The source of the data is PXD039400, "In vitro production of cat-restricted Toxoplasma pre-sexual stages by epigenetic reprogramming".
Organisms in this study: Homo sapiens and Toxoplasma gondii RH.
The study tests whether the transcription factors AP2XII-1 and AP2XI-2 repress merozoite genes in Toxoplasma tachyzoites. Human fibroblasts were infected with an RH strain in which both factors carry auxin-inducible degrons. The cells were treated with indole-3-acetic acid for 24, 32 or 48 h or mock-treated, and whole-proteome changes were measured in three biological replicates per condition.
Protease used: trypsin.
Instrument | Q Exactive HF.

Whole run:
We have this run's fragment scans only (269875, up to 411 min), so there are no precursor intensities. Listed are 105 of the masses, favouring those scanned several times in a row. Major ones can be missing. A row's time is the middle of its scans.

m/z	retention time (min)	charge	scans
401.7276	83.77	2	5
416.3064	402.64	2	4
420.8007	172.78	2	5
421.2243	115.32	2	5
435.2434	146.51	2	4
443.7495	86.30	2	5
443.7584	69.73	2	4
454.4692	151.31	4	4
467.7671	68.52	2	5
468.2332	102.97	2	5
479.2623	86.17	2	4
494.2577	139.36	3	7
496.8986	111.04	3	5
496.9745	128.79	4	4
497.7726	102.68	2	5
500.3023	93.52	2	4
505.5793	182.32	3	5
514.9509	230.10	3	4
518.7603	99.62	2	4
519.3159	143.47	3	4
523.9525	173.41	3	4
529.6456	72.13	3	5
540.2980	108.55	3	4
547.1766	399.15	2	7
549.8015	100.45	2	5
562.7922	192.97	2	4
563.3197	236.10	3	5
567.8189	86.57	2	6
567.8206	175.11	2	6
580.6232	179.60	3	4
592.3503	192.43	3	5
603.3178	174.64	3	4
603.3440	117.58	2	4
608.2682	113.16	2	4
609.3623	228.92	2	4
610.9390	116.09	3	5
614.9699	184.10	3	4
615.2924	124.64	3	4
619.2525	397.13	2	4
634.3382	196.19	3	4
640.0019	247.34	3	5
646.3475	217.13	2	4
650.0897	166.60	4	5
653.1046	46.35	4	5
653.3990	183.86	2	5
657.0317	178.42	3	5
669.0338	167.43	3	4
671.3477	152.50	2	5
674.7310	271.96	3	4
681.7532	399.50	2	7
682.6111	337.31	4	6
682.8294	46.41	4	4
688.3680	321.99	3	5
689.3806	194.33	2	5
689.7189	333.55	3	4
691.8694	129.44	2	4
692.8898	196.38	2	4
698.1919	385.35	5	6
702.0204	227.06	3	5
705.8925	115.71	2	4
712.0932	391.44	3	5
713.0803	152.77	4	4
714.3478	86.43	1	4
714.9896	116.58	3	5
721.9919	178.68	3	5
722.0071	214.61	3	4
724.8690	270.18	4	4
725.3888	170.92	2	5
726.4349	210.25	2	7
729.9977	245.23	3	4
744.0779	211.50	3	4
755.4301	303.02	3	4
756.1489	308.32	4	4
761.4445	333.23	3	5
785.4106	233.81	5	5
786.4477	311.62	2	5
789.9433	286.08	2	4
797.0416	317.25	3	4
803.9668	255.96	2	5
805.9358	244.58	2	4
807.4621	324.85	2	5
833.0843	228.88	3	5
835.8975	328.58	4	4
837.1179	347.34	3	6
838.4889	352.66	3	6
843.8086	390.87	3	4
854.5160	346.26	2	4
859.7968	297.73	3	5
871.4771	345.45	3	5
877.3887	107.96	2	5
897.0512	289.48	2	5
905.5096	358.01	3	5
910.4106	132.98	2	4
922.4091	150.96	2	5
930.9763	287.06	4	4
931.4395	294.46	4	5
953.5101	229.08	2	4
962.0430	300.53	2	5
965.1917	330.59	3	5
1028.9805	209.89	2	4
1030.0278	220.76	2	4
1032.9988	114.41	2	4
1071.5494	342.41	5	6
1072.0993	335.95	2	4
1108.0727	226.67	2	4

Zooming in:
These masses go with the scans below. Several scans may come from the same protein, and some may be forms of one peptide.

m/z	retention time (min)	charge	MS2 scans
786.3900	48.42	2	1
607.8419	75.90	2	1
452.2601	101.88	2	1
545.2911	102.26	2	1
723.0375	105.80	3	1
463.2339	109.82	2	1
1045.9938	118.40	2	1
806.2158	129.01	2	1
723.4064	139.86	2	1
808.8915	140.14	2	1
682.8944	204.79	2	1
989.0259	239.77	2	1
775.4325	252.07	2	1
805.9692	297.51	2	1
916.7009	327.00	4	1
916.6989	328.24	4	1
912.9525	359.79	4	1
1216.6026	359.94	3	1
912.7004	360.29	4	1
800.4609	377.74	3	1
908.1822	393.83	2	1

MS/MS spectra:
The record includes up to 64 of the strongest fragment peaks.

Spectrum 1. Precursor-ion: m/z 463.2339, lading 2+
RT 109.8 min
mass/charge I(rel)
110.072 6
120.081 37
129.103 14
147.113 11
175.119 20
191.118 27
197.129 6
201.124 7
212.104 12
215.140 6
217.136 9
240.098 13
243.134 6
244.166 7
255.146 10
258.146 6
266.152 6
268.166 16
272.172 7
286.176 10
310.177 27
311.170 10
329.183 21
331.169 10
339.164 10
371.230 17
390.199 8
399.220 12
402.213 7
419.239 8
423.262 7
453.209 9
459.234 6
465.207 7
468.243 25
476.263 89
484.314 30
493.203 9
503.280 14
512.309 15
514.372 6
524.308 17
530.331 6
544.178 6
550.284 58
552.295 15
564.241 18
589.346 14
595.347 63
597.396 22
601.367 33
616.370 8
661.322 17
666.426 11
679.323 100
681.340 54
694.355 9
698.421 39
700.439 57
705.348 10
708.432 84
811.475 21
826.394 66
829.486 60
Potential peptides:
#1 VFEMFPR [firm, 99%]
From: Putative lanp (TGRH88_079790, A0A7J6K6M7, Toxoplasma gondii)
Peak annotations: 120.081 immonium F | 175.119 y1 | 255.146 y2-NH3 | 272.172 y2 | 402.213 y3-NH3 | 419.239 y3 | 550.284 y4 | 679.323 y5 | 826.394 y6
Probable second peptide in the scan: AFLATLYK, 2+, precursor 463.77. Ions: 147.113 y1 | 310.177 y2 | 423.262 y3 | 524.308 y4 | 595.347 y5 | 708.432 y6

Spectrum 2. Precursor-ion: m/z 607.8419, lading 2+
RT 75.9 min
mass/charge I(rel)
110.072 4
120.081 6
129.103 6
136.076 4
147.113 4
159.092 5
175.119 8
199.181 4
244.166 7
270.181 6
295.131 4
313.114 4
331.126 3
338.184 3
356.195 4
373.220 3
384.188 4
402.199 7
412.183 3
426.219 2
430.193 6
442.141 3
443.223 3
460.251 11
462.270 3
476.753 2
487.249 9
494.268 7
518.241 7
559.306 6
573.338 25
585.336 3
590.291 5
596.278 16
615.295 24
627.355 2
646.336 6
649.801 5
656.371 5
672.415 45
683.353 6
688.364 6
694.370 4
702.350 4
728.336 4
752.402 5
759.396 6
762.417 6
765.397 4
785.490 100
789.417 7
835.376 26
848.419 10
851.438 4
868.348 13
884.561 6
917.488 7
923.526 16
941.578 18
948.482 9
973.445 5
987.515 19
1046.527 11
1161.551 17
Potential peptides:
#1 EKDGIPISSLR [good, 90%]
From: Cyclin-dependent kinase 10 (CDK10, Q15131, Homo sapiens)
Peak annotations: 175.119 y1 | 402.199 a4 | 412.183 b4-H2O | 430.193 b4 | 462.270 y4 | 672.415 y6 | 785.490 y7

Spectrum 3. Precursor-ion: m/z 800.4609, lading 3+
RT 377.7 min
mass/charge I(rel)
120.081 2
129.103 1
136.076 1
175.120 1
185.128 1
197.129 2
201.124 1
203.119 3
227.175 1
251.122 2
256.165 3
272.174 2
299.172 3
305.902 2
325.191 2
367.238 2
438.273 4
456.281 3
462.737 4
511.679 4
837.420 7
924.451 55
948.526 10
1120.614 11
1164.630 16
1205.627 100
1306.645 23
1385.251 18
Potential peptides:
#1 LAALSLLGQLLTPALPALHDSER [good, 90%]
From: Dopey, N-terminal domain-containing protein (BN1205_031630, A0A0F7V726, Toxoplasma gondii)
Peak annotations: 175.120 y1 | 185.128 b2 | 201.124 internal-LS | 227.175 internal-LL | 256.165 b3 | 299.172 internal-LGQ | 438.273 b5-H2O | 456.281 b5 | 924.451 y8 | 1205.627 y11

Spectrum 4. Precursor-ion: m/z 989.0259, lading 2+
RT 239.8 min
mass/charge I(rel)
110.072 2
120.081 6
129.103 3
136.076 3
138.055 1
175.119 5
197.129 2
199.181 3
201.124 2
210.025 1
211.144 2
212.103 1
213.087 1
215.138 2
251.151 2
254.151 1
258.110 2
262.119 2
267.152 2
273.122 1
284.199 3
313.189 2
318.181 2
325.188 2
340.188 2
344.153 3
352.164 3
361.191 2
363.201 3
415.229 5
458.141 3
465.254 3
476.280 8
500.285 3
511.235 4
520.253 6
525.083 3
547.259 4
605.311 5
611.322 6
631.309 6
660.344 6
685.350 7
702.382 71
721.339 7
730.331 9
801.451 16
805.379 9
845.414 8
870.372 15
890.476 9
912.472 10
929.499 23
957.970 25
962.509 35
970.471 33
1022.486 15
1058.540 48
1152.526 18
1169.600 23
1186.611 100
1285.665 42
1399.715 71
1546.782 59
Potential peptides:
#1 LIGFFNVQEQVPELTSR [firm, 99%]
From: Uncharacterized protein (BN1205_045670, B9QFJ7, Toxoplasma gondii)
Peak annotations: 120.081 immonium F | 175.119 y1 | 197.129 internal-VP | 199.181 a2 | 215.138 internal-LT | 258.110 internal-QE | 262.119 internal-FN | 284.199 b3 | 318.181 internal-IGF | 325.188 internal-QVP | 340.188 internal-PEL | 352.164 internal-GFF | 363.201 y3 | 465.254 y8 2+ | 476.280 y4 | 685.350 y6-NH3 | 702.382 y6 | 801.451 y7 | 912.472 y8-NH3 | 929.499 y8 | 1058.540 y9 | 1169.600 y10-NH3 | 1186.611 y10 | 1285.665 y11 | 1399.715 y12 | 1546.782 y13

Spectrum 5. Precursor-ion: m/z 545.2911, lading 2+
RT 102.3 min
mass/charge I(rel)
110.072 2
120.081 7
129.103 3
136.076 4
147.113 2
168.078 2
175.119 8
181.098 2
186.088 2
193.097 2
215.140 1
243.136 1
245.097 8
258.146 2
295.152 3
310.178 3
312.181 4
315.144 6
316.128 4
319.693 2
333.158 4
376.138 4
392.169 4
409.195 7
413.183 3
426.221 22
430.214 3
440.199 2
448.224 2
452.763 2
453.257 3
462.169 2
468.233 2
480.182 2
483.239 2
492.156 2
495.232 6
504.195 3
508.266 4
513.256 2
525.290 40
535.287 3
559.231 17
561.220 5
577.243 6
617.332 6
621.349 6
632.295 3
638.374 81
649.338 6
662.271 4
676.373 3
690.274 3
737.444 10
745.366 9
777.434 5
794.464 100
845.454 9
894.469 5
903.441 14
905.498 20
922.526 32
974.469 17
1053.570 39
Potential peptides:
#1 KYC(cam)HRGLR [fair, 75%]
From: Dimethyladenosine transferase 1, mitochondrial (TFB1M, Q8WVM0, Homo sapiens), if the peptide is right
Peak annotations: 110.072 immonium H | 136.076 immonium Y | 175.119 y1 | 319.693 y5 2+ | 621.349 y5-NH3 | 638.374 y5 | 745.366 b5

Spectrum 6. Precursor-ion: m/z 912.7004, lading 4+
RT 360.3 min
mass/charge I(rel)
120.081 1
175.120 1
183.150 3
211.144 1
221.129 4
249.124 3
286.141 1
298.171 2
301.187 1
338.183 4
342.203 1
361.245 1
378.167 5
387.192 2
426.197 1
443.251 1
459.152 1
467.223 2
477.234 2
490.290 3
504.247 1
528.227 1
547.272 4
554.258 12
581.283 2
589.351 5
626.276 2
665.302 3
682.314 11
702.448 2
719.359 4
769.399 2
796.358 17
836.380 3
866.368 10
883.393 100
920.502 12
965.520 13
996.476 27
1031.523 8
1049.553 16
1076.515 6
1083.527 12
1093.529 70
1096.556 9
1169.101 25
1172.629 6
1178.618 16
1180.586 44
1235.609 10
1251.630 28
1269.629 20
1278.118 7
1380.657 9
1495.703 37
Potential peptides:
#1 TFEVLEPLKDLC(cam)NLEHLGLDMSPISNQSEYR [firm, 99%]
From: Putative lanp (TGRH88_079790, A0A7J6K6M7, Toxoplasma gondii)
Peak annotations: 120.081 immonium F | 175.120 y1 | 183.150 internal-PL-CO | 211.144 internal-PL | 221.129 a2 | 249.124 b2 | 286.141 internal-GLD | 338.183 y2 | 342.203 internal-EVL | 378.167 b3 | 467.223 y3 | 477.234 b4 | 547.272 y9 2+ | 554.258 y4 | 665.302 y5-NH3 | 682.314 y5 | 719.359 b6 | 796.358 y6 | 866.368 y7-NH3 | 883.393 y7 | 996.476 y8 | 1076.515 y9-NH3 | 1093.529 y9 | 1169.101 b20 2+ | 1172.629 b10 | 1269.629 b22-NH3 2+ | 1278.118 b22 2+

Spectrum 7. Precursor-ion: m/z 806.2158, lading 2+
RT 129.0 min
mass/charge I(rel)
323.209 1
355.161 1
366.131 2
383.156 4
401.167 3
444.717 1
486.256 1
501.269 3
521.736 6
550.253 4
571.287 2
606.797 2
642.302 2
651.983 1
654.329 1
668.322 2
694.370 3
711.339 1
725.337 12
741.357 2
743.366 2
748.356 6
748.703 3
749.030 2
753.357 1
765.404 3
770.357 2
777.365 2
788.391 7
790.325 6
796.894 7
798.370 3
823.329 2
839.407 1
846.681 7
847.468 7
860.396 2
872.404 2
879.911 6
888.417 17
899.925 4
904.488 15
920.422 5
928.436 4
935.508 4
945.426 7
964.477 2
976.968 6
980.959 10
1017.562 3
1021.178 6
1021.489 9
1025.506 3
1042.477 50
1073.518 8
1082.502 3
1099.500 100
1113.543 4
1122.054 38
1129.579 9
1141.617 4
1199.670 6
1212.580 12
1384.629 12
Potential peptides: none found

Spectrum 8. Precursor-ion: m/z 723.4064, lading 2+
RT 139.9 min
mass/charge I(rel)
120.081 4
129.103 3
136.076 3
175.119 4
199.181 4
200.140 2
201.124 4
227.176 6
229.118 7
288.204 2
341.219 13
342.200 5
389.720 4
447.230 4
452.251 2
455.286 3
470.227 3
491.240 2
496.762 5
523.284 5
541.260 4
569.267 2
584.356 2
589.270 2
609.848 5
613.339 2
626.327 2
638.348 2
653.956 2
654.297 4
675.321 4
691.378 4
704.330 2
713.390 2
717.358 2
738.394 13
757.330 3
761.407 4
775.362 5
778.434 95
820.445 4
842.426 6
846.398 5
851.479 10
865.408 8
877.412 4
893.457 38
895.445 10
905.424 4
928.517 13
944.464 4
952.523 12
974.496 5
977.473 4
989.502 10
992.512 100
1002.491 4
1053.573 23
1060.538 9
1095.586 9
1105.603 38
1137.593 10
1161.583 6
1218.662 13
Potential peptides:
#1 LLNLPDSAVAYAAK [good, 90%]
From: a variant or close relative of Vacuolar fusion protein MON1 homolog B (BN1205_084530, A0A0F7V0P4, Toxoplasma gondii)
Peak annotations: 129.103 y1-H2O | 136.076 immonium Y | 199.181 a2 | 200.140 y2-H2O | 201.124 y2-NH3 | 227.176 b2 | 341.219 b3 | 452.251 y4 | 470.227 internal-PDSAV | 496.762 y10 2+ | 523.284 y5 | 541.260 internal-PDSAVA | 895.445 y9 | 974.496 y10-H2O | 992.512 y10 | 1105.603 y11

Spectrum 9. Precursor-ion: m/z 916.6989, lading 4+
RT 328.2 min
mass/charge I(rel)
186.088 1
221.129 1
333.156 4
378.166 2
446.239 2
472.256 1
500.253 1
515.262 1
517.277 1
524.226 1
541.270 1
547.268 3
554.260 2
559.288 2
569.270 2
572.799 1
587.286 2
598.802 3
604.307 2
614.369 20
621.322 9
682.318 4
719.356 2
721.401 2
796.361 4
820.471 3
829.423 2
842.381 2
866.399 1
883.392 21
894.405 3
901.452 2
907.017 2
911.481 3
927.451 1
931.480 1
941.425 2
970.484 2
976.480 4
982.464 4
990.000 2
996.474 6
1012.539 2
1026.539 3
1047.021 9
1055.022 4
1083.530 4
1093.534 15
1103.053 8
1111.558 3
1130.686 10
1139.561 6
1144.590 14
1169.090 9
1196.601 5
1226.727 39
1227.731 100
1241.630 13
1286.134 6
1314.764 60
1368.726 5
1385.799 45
Compared with scan 6, the neutral mass is about 15.99 Da heavier. Shared peaks include that scan's b20 2+, y4, y5, y6, y7, y8, y9 and y9 2+. Moved by the same mass, divided by the ion's charge: scan 6's b22 2+ to 1286.134.
Potential peptides:
#1 TFEVLEPLKDLC(cam)NLEHLGLDM(ox)SPISNQSEYR [good, 90%]
From: Putative lanp (TGRH88_079790, A0A7J6K6M7, Toxoplasma gondii)
Peak annotations: 221.129 a2 | 378.166 b3 | 547.268 y9 2+ | 554.260 y4 | 682.318 y5 | 719.356 b6 | 796.361 y6 | 883.392 y7 | 901.452 b15 2+ | 911.481 b8-H2O | 982.464 y25 3+ | 996.474 y8 | 1026.539 b17 2+ | 1055.022 b18 2+ | 1093.534 y9 | 1103.053 b19-NH3 2+ | 1111.558 b19 2+ | 1169.090 b20 2+ | 1286.134 b22 2+
Probable second peptide in the scan: ANFLASPPLVVAYALAGR, 2+, precursor 915.52. Ions: 186.088 b2 | 333.156 b3 | 446.239 b4 | 517.277 b5 | 604.307 b6 | 721.401 y7 | 820.471 y8 | 1226.727 y12

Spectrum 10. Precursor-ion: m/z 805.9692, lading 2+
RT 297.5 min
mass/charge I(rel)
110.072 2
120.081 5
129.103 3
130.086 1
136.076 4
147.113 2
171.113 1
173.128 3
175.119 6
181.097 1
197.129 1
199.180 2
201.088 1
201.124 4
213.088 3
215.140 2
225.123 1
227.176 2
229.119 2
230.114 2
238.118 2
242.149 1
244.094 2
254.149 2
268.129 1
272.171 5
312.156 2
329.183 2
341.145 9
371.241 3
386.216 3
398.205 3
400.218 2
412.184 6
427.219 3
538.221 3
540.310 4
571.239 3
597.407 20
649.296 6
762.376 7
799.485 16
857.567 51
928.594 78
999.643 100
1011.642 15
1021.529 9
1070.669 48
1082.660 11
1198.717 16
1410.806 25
Potential peptides:
#1 SLPDQAAAFLPVLLR [firm, 99%]
From: Dopey, N-terminal domain-containing protein (BN1205_031630, A0A0F7V726, Toxoplasma gondii)
Peak annotations: 120.081 immonium F | 173.128 a2 | 175.119 y1 | 197.129 internal-PV | 199.180 internal-LL-CO | 201.124 b2 | 213.088 internal-PD | 227.176 internal-LL | 244.094 internal-DQ | 341.145 internal-PDQ | 412.184 internal-PDQA | 597.407 y5 | 857.567 y7 | 928.594 y8 | 999.643 y9 | 1070.669 y10 | 1198.717 y11 | 1410.806 y13

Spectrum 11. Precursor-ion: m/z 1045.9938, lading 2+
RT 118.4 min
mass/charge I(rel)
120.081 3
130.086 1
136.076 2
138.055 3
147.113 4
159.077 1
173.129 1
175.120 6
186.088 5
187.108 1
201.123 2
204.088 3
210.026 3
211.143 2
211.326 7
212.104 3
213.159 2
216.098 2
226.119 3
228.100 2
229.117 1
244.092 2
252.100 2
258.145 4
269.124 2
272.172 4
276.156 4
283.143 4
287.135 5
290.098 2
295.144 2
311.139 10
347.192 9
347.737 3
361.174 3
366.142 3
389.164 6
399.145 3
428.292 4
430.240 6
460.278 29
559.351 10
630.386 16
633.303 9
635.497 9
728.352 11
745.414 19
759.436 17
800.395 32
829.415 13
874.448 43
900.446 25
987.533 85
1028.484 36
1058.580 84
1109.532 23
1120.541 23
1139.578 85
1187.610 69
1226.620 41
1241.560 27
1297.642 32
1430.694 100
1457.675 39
Potential peptides:
#1 GQTGSTENEEALEDAVLAEK [firm, 99%]
From: Vacuolar fusion protein MON1 homolog B (BN1205_084530, A0A0F7V0P4, Toxoplasma gondii)
Peak annotations: 130.086 y1-NH3 | 147.113 y1 | 159.077 internal-TG | 186.088 b2 | 213.159 internal-VL | 216.098 internal-EN-CO | 244.092 internal-EN | 258.145 y2-H2O | 269.124 b3-H2O | 276.156 y2 | 287.135 b3 | 347.192 y3 | 460.278 y4 | 559.351 y5 | 630.386 y6 | 745.414 y7 | 874.448 y8 | 987.533 y9 | 1058.580 y10 | 1187.610 y11 | 1430.694 y13

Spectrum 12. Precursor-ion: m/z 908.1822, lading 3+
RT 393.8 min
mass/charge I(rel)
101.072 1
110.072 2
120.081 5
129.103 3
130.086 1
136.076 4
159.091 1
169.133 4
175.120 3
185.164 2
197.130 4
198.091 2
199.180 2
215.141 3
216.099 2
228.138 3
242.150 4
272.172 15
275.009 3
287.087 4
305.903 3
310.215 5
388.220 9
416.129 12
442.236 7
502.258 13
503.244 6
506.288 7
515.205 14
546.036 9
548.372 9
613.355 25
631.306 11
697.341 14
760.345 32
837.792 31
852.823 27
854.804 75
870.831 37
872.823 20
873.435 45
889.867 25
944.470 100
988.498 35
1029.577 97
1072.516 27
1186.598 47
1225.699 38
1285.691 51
Potential peptides:
#1 ELGRPLYSLPVLVVLQALEETEPR picked at isotope +1 [good, 85%]
#2 ELGRPLYSLPVLVVLQ(deam)ALEETEPR [speculative, 5%]
Either deamidation, or the instrument picked a heavier isotope.
From: Dopey, N-terminal domain-containing protein (BN1205_031630, A0A0F7V726, Toxoplasma gondii)
Peak annotations for the first candidate: 101.072 immonium Q | 136.076 immonium Y | 169.133 internal-PV-CO | 175.120 y1 | 197.130 internal-PV | 215.141 a2 | 242.150 internal-LQ | 272.172 y2 | 310.215 internal-LPV | 502.258 y4 | 506.288 b9-H2O 2+ | 613.355 b11 2+ | 631.306 y5 | 760.345 y6 | 873.435 y7 | 944.470 y8 | 1029.577 b9 | 1072.516 y9 | 1225.699 b11

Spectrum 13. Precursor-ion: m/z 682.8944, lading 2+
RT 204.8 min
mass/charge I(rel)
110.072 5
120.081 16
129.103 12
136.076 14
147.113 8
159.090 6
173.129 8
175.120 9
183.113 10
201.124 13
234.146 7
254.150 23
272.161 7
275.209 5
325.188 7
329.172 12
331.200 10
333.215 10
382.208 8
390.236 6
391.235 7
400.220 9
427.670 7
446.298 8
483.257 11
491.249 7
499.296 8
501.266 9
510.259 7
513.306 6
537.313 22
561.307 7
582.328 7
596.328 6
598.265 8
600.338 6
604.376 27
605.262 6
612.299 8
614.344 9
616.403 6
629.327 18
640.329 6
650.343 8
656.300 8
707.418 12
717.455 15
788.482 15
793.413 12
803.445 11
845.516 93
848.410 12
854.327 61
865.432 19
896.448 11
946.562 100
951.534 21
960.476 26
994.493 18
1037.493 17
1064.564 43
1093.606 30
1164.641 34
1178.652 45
Potential peptides:
#1 LSAFTGALSAIVSK [firm, 99%]
From: Vacuolar fusion protein MON1 homolog B (BN1205_084530, A0A0F7V0P4, Toxoplasma gondii)
Peak annotations: 120.081 immonium F | 129.103 y1-H2O | 147.113 y1 | 173.129 a2 | 183.113 b2-H2O | 201.124 b2 | 234.146 y2 | 254.150 b3-H2O | 272.161 b3 | 333.215 y3 | 446.298 y4 | 604.376 y6 | 717.455 y7 | 788.482 y8 | 845.516 y9 | 946.562 y10

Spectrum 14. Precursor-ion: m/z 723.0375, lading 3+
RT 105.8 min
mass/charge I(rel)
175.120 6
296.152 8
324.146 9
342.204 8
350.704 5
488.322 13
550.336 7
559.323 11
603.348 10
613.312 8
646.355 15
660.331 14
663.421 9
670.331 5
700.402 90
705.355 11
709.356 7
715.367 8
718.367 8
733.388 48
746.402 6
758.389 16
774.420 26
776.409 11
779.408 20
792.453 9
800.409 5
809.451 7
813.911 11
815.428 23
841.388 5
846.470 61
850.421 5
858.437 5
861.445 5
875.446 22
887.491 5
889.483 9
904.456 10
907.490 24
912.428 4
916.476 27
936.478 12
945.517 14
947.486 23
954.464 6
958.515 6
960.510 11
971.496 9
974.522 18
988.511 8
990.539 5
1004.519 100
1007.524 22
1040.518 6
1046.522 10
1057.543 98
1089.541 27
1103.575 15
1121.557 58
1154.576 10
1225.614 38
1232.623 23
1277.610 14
Potential peptides:
#1 VVTHLLEDTNETDPDTLVR [firm, 99%]
From: Uncharacterized protein (BN1205_045670, B9QFJ7, Toxoplasma gondii)
Peak annotations: 175.120 y1 | 350.704 y6 2+ | 488.322 y4 | 550.336 b5 | 603.348 y5 | 663.421 b6 | 700.402 y6 | 815.428 y7 | 889.483 b8-H2O | 907.490 b8 | 916.476 y8
Probable second peptide in the scan: VIEVPQVQYVDR, 2+, precursor 722.90. Ions: 342.204 b3 | 779.408 y6 | 1004.519 y8 | 1232.623 y10

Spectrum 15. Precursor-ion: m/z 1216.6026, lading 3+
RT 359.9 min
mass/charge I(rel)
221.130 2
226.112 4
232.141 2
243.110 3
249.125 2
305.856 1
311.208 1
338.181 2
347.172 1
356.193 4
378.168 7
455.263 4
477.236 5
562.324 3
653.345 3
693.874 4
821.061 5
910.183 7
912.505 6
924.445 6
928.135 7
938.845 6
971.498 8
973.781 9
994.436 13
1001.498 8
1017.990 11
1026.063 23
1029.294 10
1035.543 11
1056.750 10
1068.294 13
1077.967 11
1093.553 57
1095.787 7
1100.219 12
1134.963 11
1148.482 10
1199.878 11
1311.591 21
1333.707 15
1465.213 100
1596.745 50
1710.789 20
The same neutral mass as scan 6, in a different charge state and at about the same time. The peaks in common include that scan's b2, b3, b4 and y2.
Potential peptides:
#1 TFEVLEPLKDLC(cam)NLEHLGLDMSPISNQSEYR [tentative, 60%]
From: Putative lanp (TGRH88_079790, A0A7J6K6M7, Toxoplasma gondii), if the peptide is right
Peak annotations: 221.130 a2 | 249.125 b2 | 338.181 y2 | 378.168 b3 | 477.236 b4 | 1311.591 y11 | 1465.213 y25 2+ | 1596.745 y14

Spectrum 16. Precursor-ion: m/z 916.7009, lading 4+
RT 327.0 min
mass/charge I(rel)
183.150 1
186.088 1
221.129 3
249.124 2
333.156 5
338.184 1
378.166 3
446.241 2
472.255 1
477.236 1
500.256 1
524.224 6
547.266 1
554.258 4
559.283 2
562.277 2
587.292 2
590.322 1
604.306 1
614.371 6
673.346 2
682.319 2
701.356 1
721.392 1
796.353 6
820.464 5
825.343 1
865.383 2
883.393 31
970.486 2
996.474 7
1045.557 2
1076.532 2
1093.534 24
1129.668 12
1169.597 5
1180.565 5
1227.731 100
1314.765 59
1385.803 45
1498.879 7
Same precursor as scan 9. The peaks in common include that scan's b3, y4, y5, y6, y7, y8, y9 and y9 2+.
Potential peptides:
#1 TFEVLEPLKDLC(cam)NLEHLGLDM(ox)SPISNQSEYR [good, 90%]
From: Putative lanp (TGRH88_079790, A0A7J6K6M7, Toxoplasma gondii)
Peak annotations: 221.129 a2 | 249.124 b2 | 338.184 y2 | 378.166 b3 | 477.236 b4 | 547.266 y9 2+ | 554.258 y4 | 590.322 b5 | 682.319 y5 | 701.356 b6-H2O | 796.353 y6 | 865.383 y7-H2O | 883.393 y7 | 996.474 y8 | 1093.534 y9 | 1180.565 y10
Probable second peptide in the scan: ANFLASPPLVVAYALAGR, 2+, precursor 915.52. Ions: 186.088 b2 | 333.156 b3 | 446.241 b4 | 604.306 b6 | 820.464 y8 | 1129.668 y11

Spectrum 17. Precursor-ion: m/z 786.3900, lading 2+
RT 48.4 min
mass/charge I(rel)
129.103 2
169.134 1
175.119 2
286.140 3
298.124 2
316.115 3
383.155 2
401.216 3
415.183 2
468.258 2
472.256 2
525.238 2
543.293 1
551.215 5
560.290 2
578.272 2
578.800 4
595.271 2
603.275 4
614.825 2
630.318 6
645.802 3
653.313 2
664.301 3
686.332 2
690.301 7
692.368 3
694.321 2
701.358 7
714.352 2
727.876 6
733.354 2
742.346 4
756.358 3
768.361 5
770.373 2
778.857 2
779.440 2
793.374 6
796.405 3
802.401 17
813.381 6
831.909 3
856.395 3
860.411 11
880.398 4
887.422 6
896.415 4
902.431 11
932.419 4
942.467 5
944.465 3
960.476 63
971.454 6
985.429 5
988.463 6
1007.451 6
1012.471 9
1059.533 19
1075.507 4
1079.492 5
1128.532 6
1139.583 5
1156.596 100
Potential peptides:
#1 VGEEPVGTTASAAPER picked at isotope +1 [firm, 99%]
From: Vacuolar fusion protein MON1 homolog B (BN1205_084530, A0A0F7V0P4, Toxoplasma gondii)
Peak annotations: 129.103 a2 | 175.119 y1 | 286.140 b3 | 316.115 internal-GEE | 401.216 y3 | 415.183 b4 | 472.256 y4 | 543.293 y5 | 578.800 y12 2+ | 630.318 y6 | 701.358 y7 | 802.401 y8 | 942.467 y10-H2O | 960.476 y10 | 1059.533 y11 | 1139.583 y12-NH3 | 1156.596 y12

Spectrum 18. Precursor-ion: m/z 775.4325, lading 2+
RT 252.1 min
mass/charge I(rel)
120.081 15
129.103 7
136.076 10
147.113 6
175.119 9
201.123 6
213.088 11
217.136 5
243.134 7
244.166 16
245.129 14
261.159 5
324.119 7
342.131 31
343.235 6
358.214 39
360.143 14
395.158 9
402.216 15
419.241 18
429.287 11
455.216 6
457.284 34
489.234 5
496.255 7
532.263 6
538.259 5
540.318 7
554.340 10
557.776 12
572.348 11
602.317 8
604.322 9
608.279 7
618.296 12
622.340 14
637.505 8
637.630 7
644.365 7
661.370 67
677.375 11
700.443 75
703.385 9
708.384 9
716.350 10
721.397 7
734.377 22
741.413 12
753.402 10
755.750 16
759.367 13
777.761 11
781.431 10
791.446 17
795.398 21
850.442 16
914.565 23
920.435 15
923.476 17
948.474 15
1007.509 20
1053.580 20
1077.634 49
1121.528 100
Potential peptides:
#1 ETELYTIPFLVPK [firm, 99%]
From: Uncharacterized protein (BN1205_045670, B9QFJ7, Toxoplasma gondii)
Peak annotations: 120.081 immonium F | 129.103 y1-H2O | 136.076 immonium Y | 147.113 y1 | 213.088 b2-H2O | 244.166 y2 | 342.131 b3-H2O | 343.235 y3 | 358.214 internal-IPF | 360.143 b3 | 455.216 b4-H2O | 457.284 internal-PFLV | 700.443 y6 | 914.565 y8 | 1077.634 y9

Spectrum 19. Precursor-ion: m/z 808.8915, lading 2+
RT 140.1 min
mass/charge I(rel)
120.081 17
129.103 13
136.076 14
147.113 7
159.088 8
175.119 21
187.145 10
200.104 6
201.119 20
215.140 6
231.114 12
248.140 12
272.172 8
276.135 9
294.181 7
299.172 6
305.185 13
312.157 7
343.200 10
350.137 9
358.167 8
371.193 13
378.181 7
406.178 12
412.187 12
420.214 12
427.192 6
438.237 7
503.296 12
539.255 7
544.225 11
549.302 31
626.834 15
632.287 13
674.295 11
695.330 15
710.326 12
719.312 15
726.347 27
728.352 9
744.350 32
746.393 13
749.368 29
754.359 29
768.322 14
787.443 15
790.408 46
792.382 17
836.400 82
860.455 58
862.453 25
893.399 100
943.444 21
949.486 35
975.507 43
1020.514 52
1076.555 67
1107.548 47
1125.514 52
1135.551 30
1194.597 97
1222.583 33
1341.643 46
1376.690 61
Potential peptides:
#1 QFFSSALSSEIDTGK [good, 90%]
From: Vacuolar fusion protein MON1 homolog B (BN1205_084530, A0A0F7V0P4, Toxoplasma gondii)
Peak annotations: 120.081 immonium F | 129.103 y1-H2O | 147.113 y1 | 248.140 a2 | 276.135 b2 | 305.185 y3 | 406.178 b3-NH3 | 420.214 y4 | 749.368 y7 | 836.400 y8 | 949.486 y9 | 1020.514 y10 | 1107.548 y11 | 1194.597 y12 | 1341.643 y13

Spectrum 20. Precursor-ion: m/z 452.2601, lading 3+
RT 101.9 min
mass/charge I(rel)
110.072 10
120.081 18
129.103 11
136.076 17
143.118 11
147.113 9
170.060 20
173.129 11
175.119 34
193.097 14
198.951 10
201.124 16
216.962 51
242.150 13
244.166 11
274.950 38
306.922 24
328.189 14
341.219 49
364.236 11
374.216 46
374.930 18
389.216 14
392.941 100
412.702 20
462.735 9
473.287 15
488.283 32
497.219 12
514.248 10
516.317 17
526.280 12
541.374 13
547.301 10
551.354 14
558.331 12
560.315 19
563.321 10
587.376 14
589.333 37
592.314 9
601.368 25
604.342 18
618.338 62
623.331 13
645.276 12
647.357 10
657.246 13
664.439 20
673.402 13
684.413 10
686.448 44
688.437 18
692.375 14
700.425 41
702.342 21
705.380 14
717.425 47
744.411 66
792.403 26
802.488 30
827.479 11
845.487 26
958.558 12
Potential peptides:
#1 LLHLFGNSVQAR [good, 90%]
From: Uncharacterized protein (BN1205_045670, B9QFJ7, Toxoplasma gondii)
Peak annotations: 110.072 immonium H | 120.081 immonium F | 175.119 y1 | 364.236 b3 | 374.216 y3 | 473.287 y4 | 560.315 y5

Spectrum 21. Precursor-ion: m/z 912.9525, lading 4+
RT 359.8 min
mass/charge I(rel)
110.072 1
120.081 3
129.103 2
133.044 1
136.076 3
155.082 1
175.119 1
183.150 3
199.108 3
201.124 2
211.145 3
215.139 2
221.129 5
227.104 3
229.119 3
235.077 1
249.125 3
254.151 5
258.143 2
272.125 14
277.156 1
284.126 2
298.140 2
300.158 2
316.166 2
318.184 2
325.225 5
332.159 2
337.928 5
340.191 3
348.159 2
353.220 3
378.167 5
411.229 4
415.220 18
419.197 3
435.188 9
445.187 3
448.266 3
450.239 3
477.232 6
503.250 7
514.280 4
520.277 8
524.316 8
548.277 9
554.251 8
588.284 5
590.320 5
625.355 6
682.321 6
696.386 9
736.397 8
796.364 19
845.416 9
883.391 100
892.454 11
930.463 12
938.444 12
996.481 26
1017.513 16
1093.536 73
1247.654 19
Potential peptides:
#1 TFEVLEPLKDLC(cam)NLEHLGLDMSPISNQSEYR picked at isotope +1 [good, 85%]
From: Putative lanp (TGRH88_079790, A0A7J6K6M7, Toxoplasma gondii)
Peak annotations: 110.072 immonium H | 120.081 immonium F | 133.044 immonium C(cam) | 136.076 immonium Y | 175.119 y1 | 183.150 internal-PL-CO | 199.108 internal-EP-CO | 201.124 internal-IS | 211.145 internal-PL | 221.129 a2 | 227.104 internal-EP | 229.119 internal-EV | 249.125 b2 | 340.191 internal-LEP | 378.167 b3 | 477.232 b4 | 554.251 y4 | 590.320 b5 | 682.321 y5 | 796.364 y6 | 883.391 y7 | 892.454 b15-H2O 2+ | 996.481 y8 | 1017.513 b17-H2O 2+ | 1093.536 y9

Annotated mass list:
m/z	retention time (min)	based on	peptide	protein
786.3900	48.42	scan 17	VGEEPVGTTASAAPER picked at isotope +1	Vacuolar fusion protein MON1 homolog B (A0A0F7V0P4)
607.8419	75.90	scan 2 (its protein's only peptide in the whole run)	EKDGIPISSLR	CDK10 (rests on one peptide)
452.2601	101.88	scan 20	LLHLFGNSVQAR	Uncharacterized protein (B9QFJ7)
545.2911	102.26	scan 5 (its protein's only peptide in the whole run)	KYC(cam)HRGLR (uncertain)	TFB1M, if the peptide is right (rests on one peptide)
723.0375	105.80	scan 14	VVTHLLEDTNETDPDTLVR	Uncharacterized protein (B9QFJ7)
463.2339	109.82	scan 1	VFEMFPR	Putative lanp (A0A7J6K6M7)
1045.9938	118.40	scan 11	GQTGSTENEEALEDAVLAEK	Vacuolar fusion protein MON1 homolog B (A0A0F7V0P4)
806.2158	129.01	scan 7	unknown	-
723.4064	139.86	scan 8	LLNLPDSAVAYAAK	a variant or close relative of Vacuolar fusion protein MON1 homolog B (A0A0F7V0P4)
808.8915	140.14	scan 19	QFFSSALSSEIDTGK	Vacuolar fusion protein MON1 homolog B (A0A0F7V0P4)
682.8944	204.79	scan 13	LSAFTGALSAIVSK	Vacuolar fusion protein MON1 homolog B (A0A0F7V0P4)
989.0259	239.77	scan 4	LIGFFNVQEQVPELTSR	Uncharacterized protein (B9QFJ7)
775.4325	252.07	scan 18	ETELYTIPFLVPK	Uncharacterized protein (B9QFJ7)
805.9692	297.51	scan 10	SLPDQAAAFLPVLLR	Dopey, N-terminal domain-containing protein (A0A0F7V726)
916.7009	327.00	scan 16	TFEVLEPLKDLC(cam)NLEHLGLDM(ox)SPISNQSEYR	Putative lanp (A0A7J6K6M7)
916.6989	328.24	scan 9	TFEVLEPLKDLC(cam)NLEHLGLDM(ox)SPISNQSEYR	Putative lanp (A0A7J6K6M7)
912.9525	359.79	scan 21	TFEVLEPLKDLC(cam)NLEHLGLDMSPISNQSEYR picked at isotope +1	Putative lanp (A0A7J6K6M7)
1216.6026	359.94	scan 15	TFEVLEPLKDLC(cam)NLEHLGLDMSPISNQSEYR (uncertain)	Putative lanp (A0A7J6K6M7), if the peptide is right
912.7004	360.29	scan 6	TFEVLEPLKDLC(cam)NLEHLGLDMSPISNQSEYR	Putative lanp (A0A7J6K6M7)
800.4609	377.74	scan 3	LAALSLLGQLLTPALPALHDSER	Dopey, N-terminal domain-containing protein (A0A0F7V726)
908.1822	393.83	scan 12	ELGRPLYSLPVLVVLQALEETEPR picked at isotope +1	Dopey, N-terminal domain-containing protein (A0A0F7V726)

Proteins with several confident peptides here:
- Scans 1, 6, 9, 16 and 21: 2 peptides of Putative lanp (TGRH88_079790, A0A7J6K6M7, Toxoplasma gondii). These scans cover residues 129-159 and 162-168 of its 283 residues. Scan 15 may belong here too.
- Scans 3, 10 and 12: 3 peptides of Dopey, N-terminal domain-containing protein (BN1205_031630, A0A0F7V726, Toxoplasma gondii). These scans cover residues 273-295, 1123-1146 and 1658-1672 of its 3194 residues.
- Scans 4, 14, 18 and 20: 4 peptides of Uncharacterized protein (BN1205_045670, B9QFJ7, Toxoplasma gondii). These scans cover residues 724-754, 1009-1025 and 1092-1104 of its 1246 residues.
- Scans 8, 11, 13, 17 and 19: 5 peptides of Vacuolar fusion protein MON1 homolog B (BN1205_084530, A0A0F7V0P4, Toxoplasma gondii) or of its close relatives.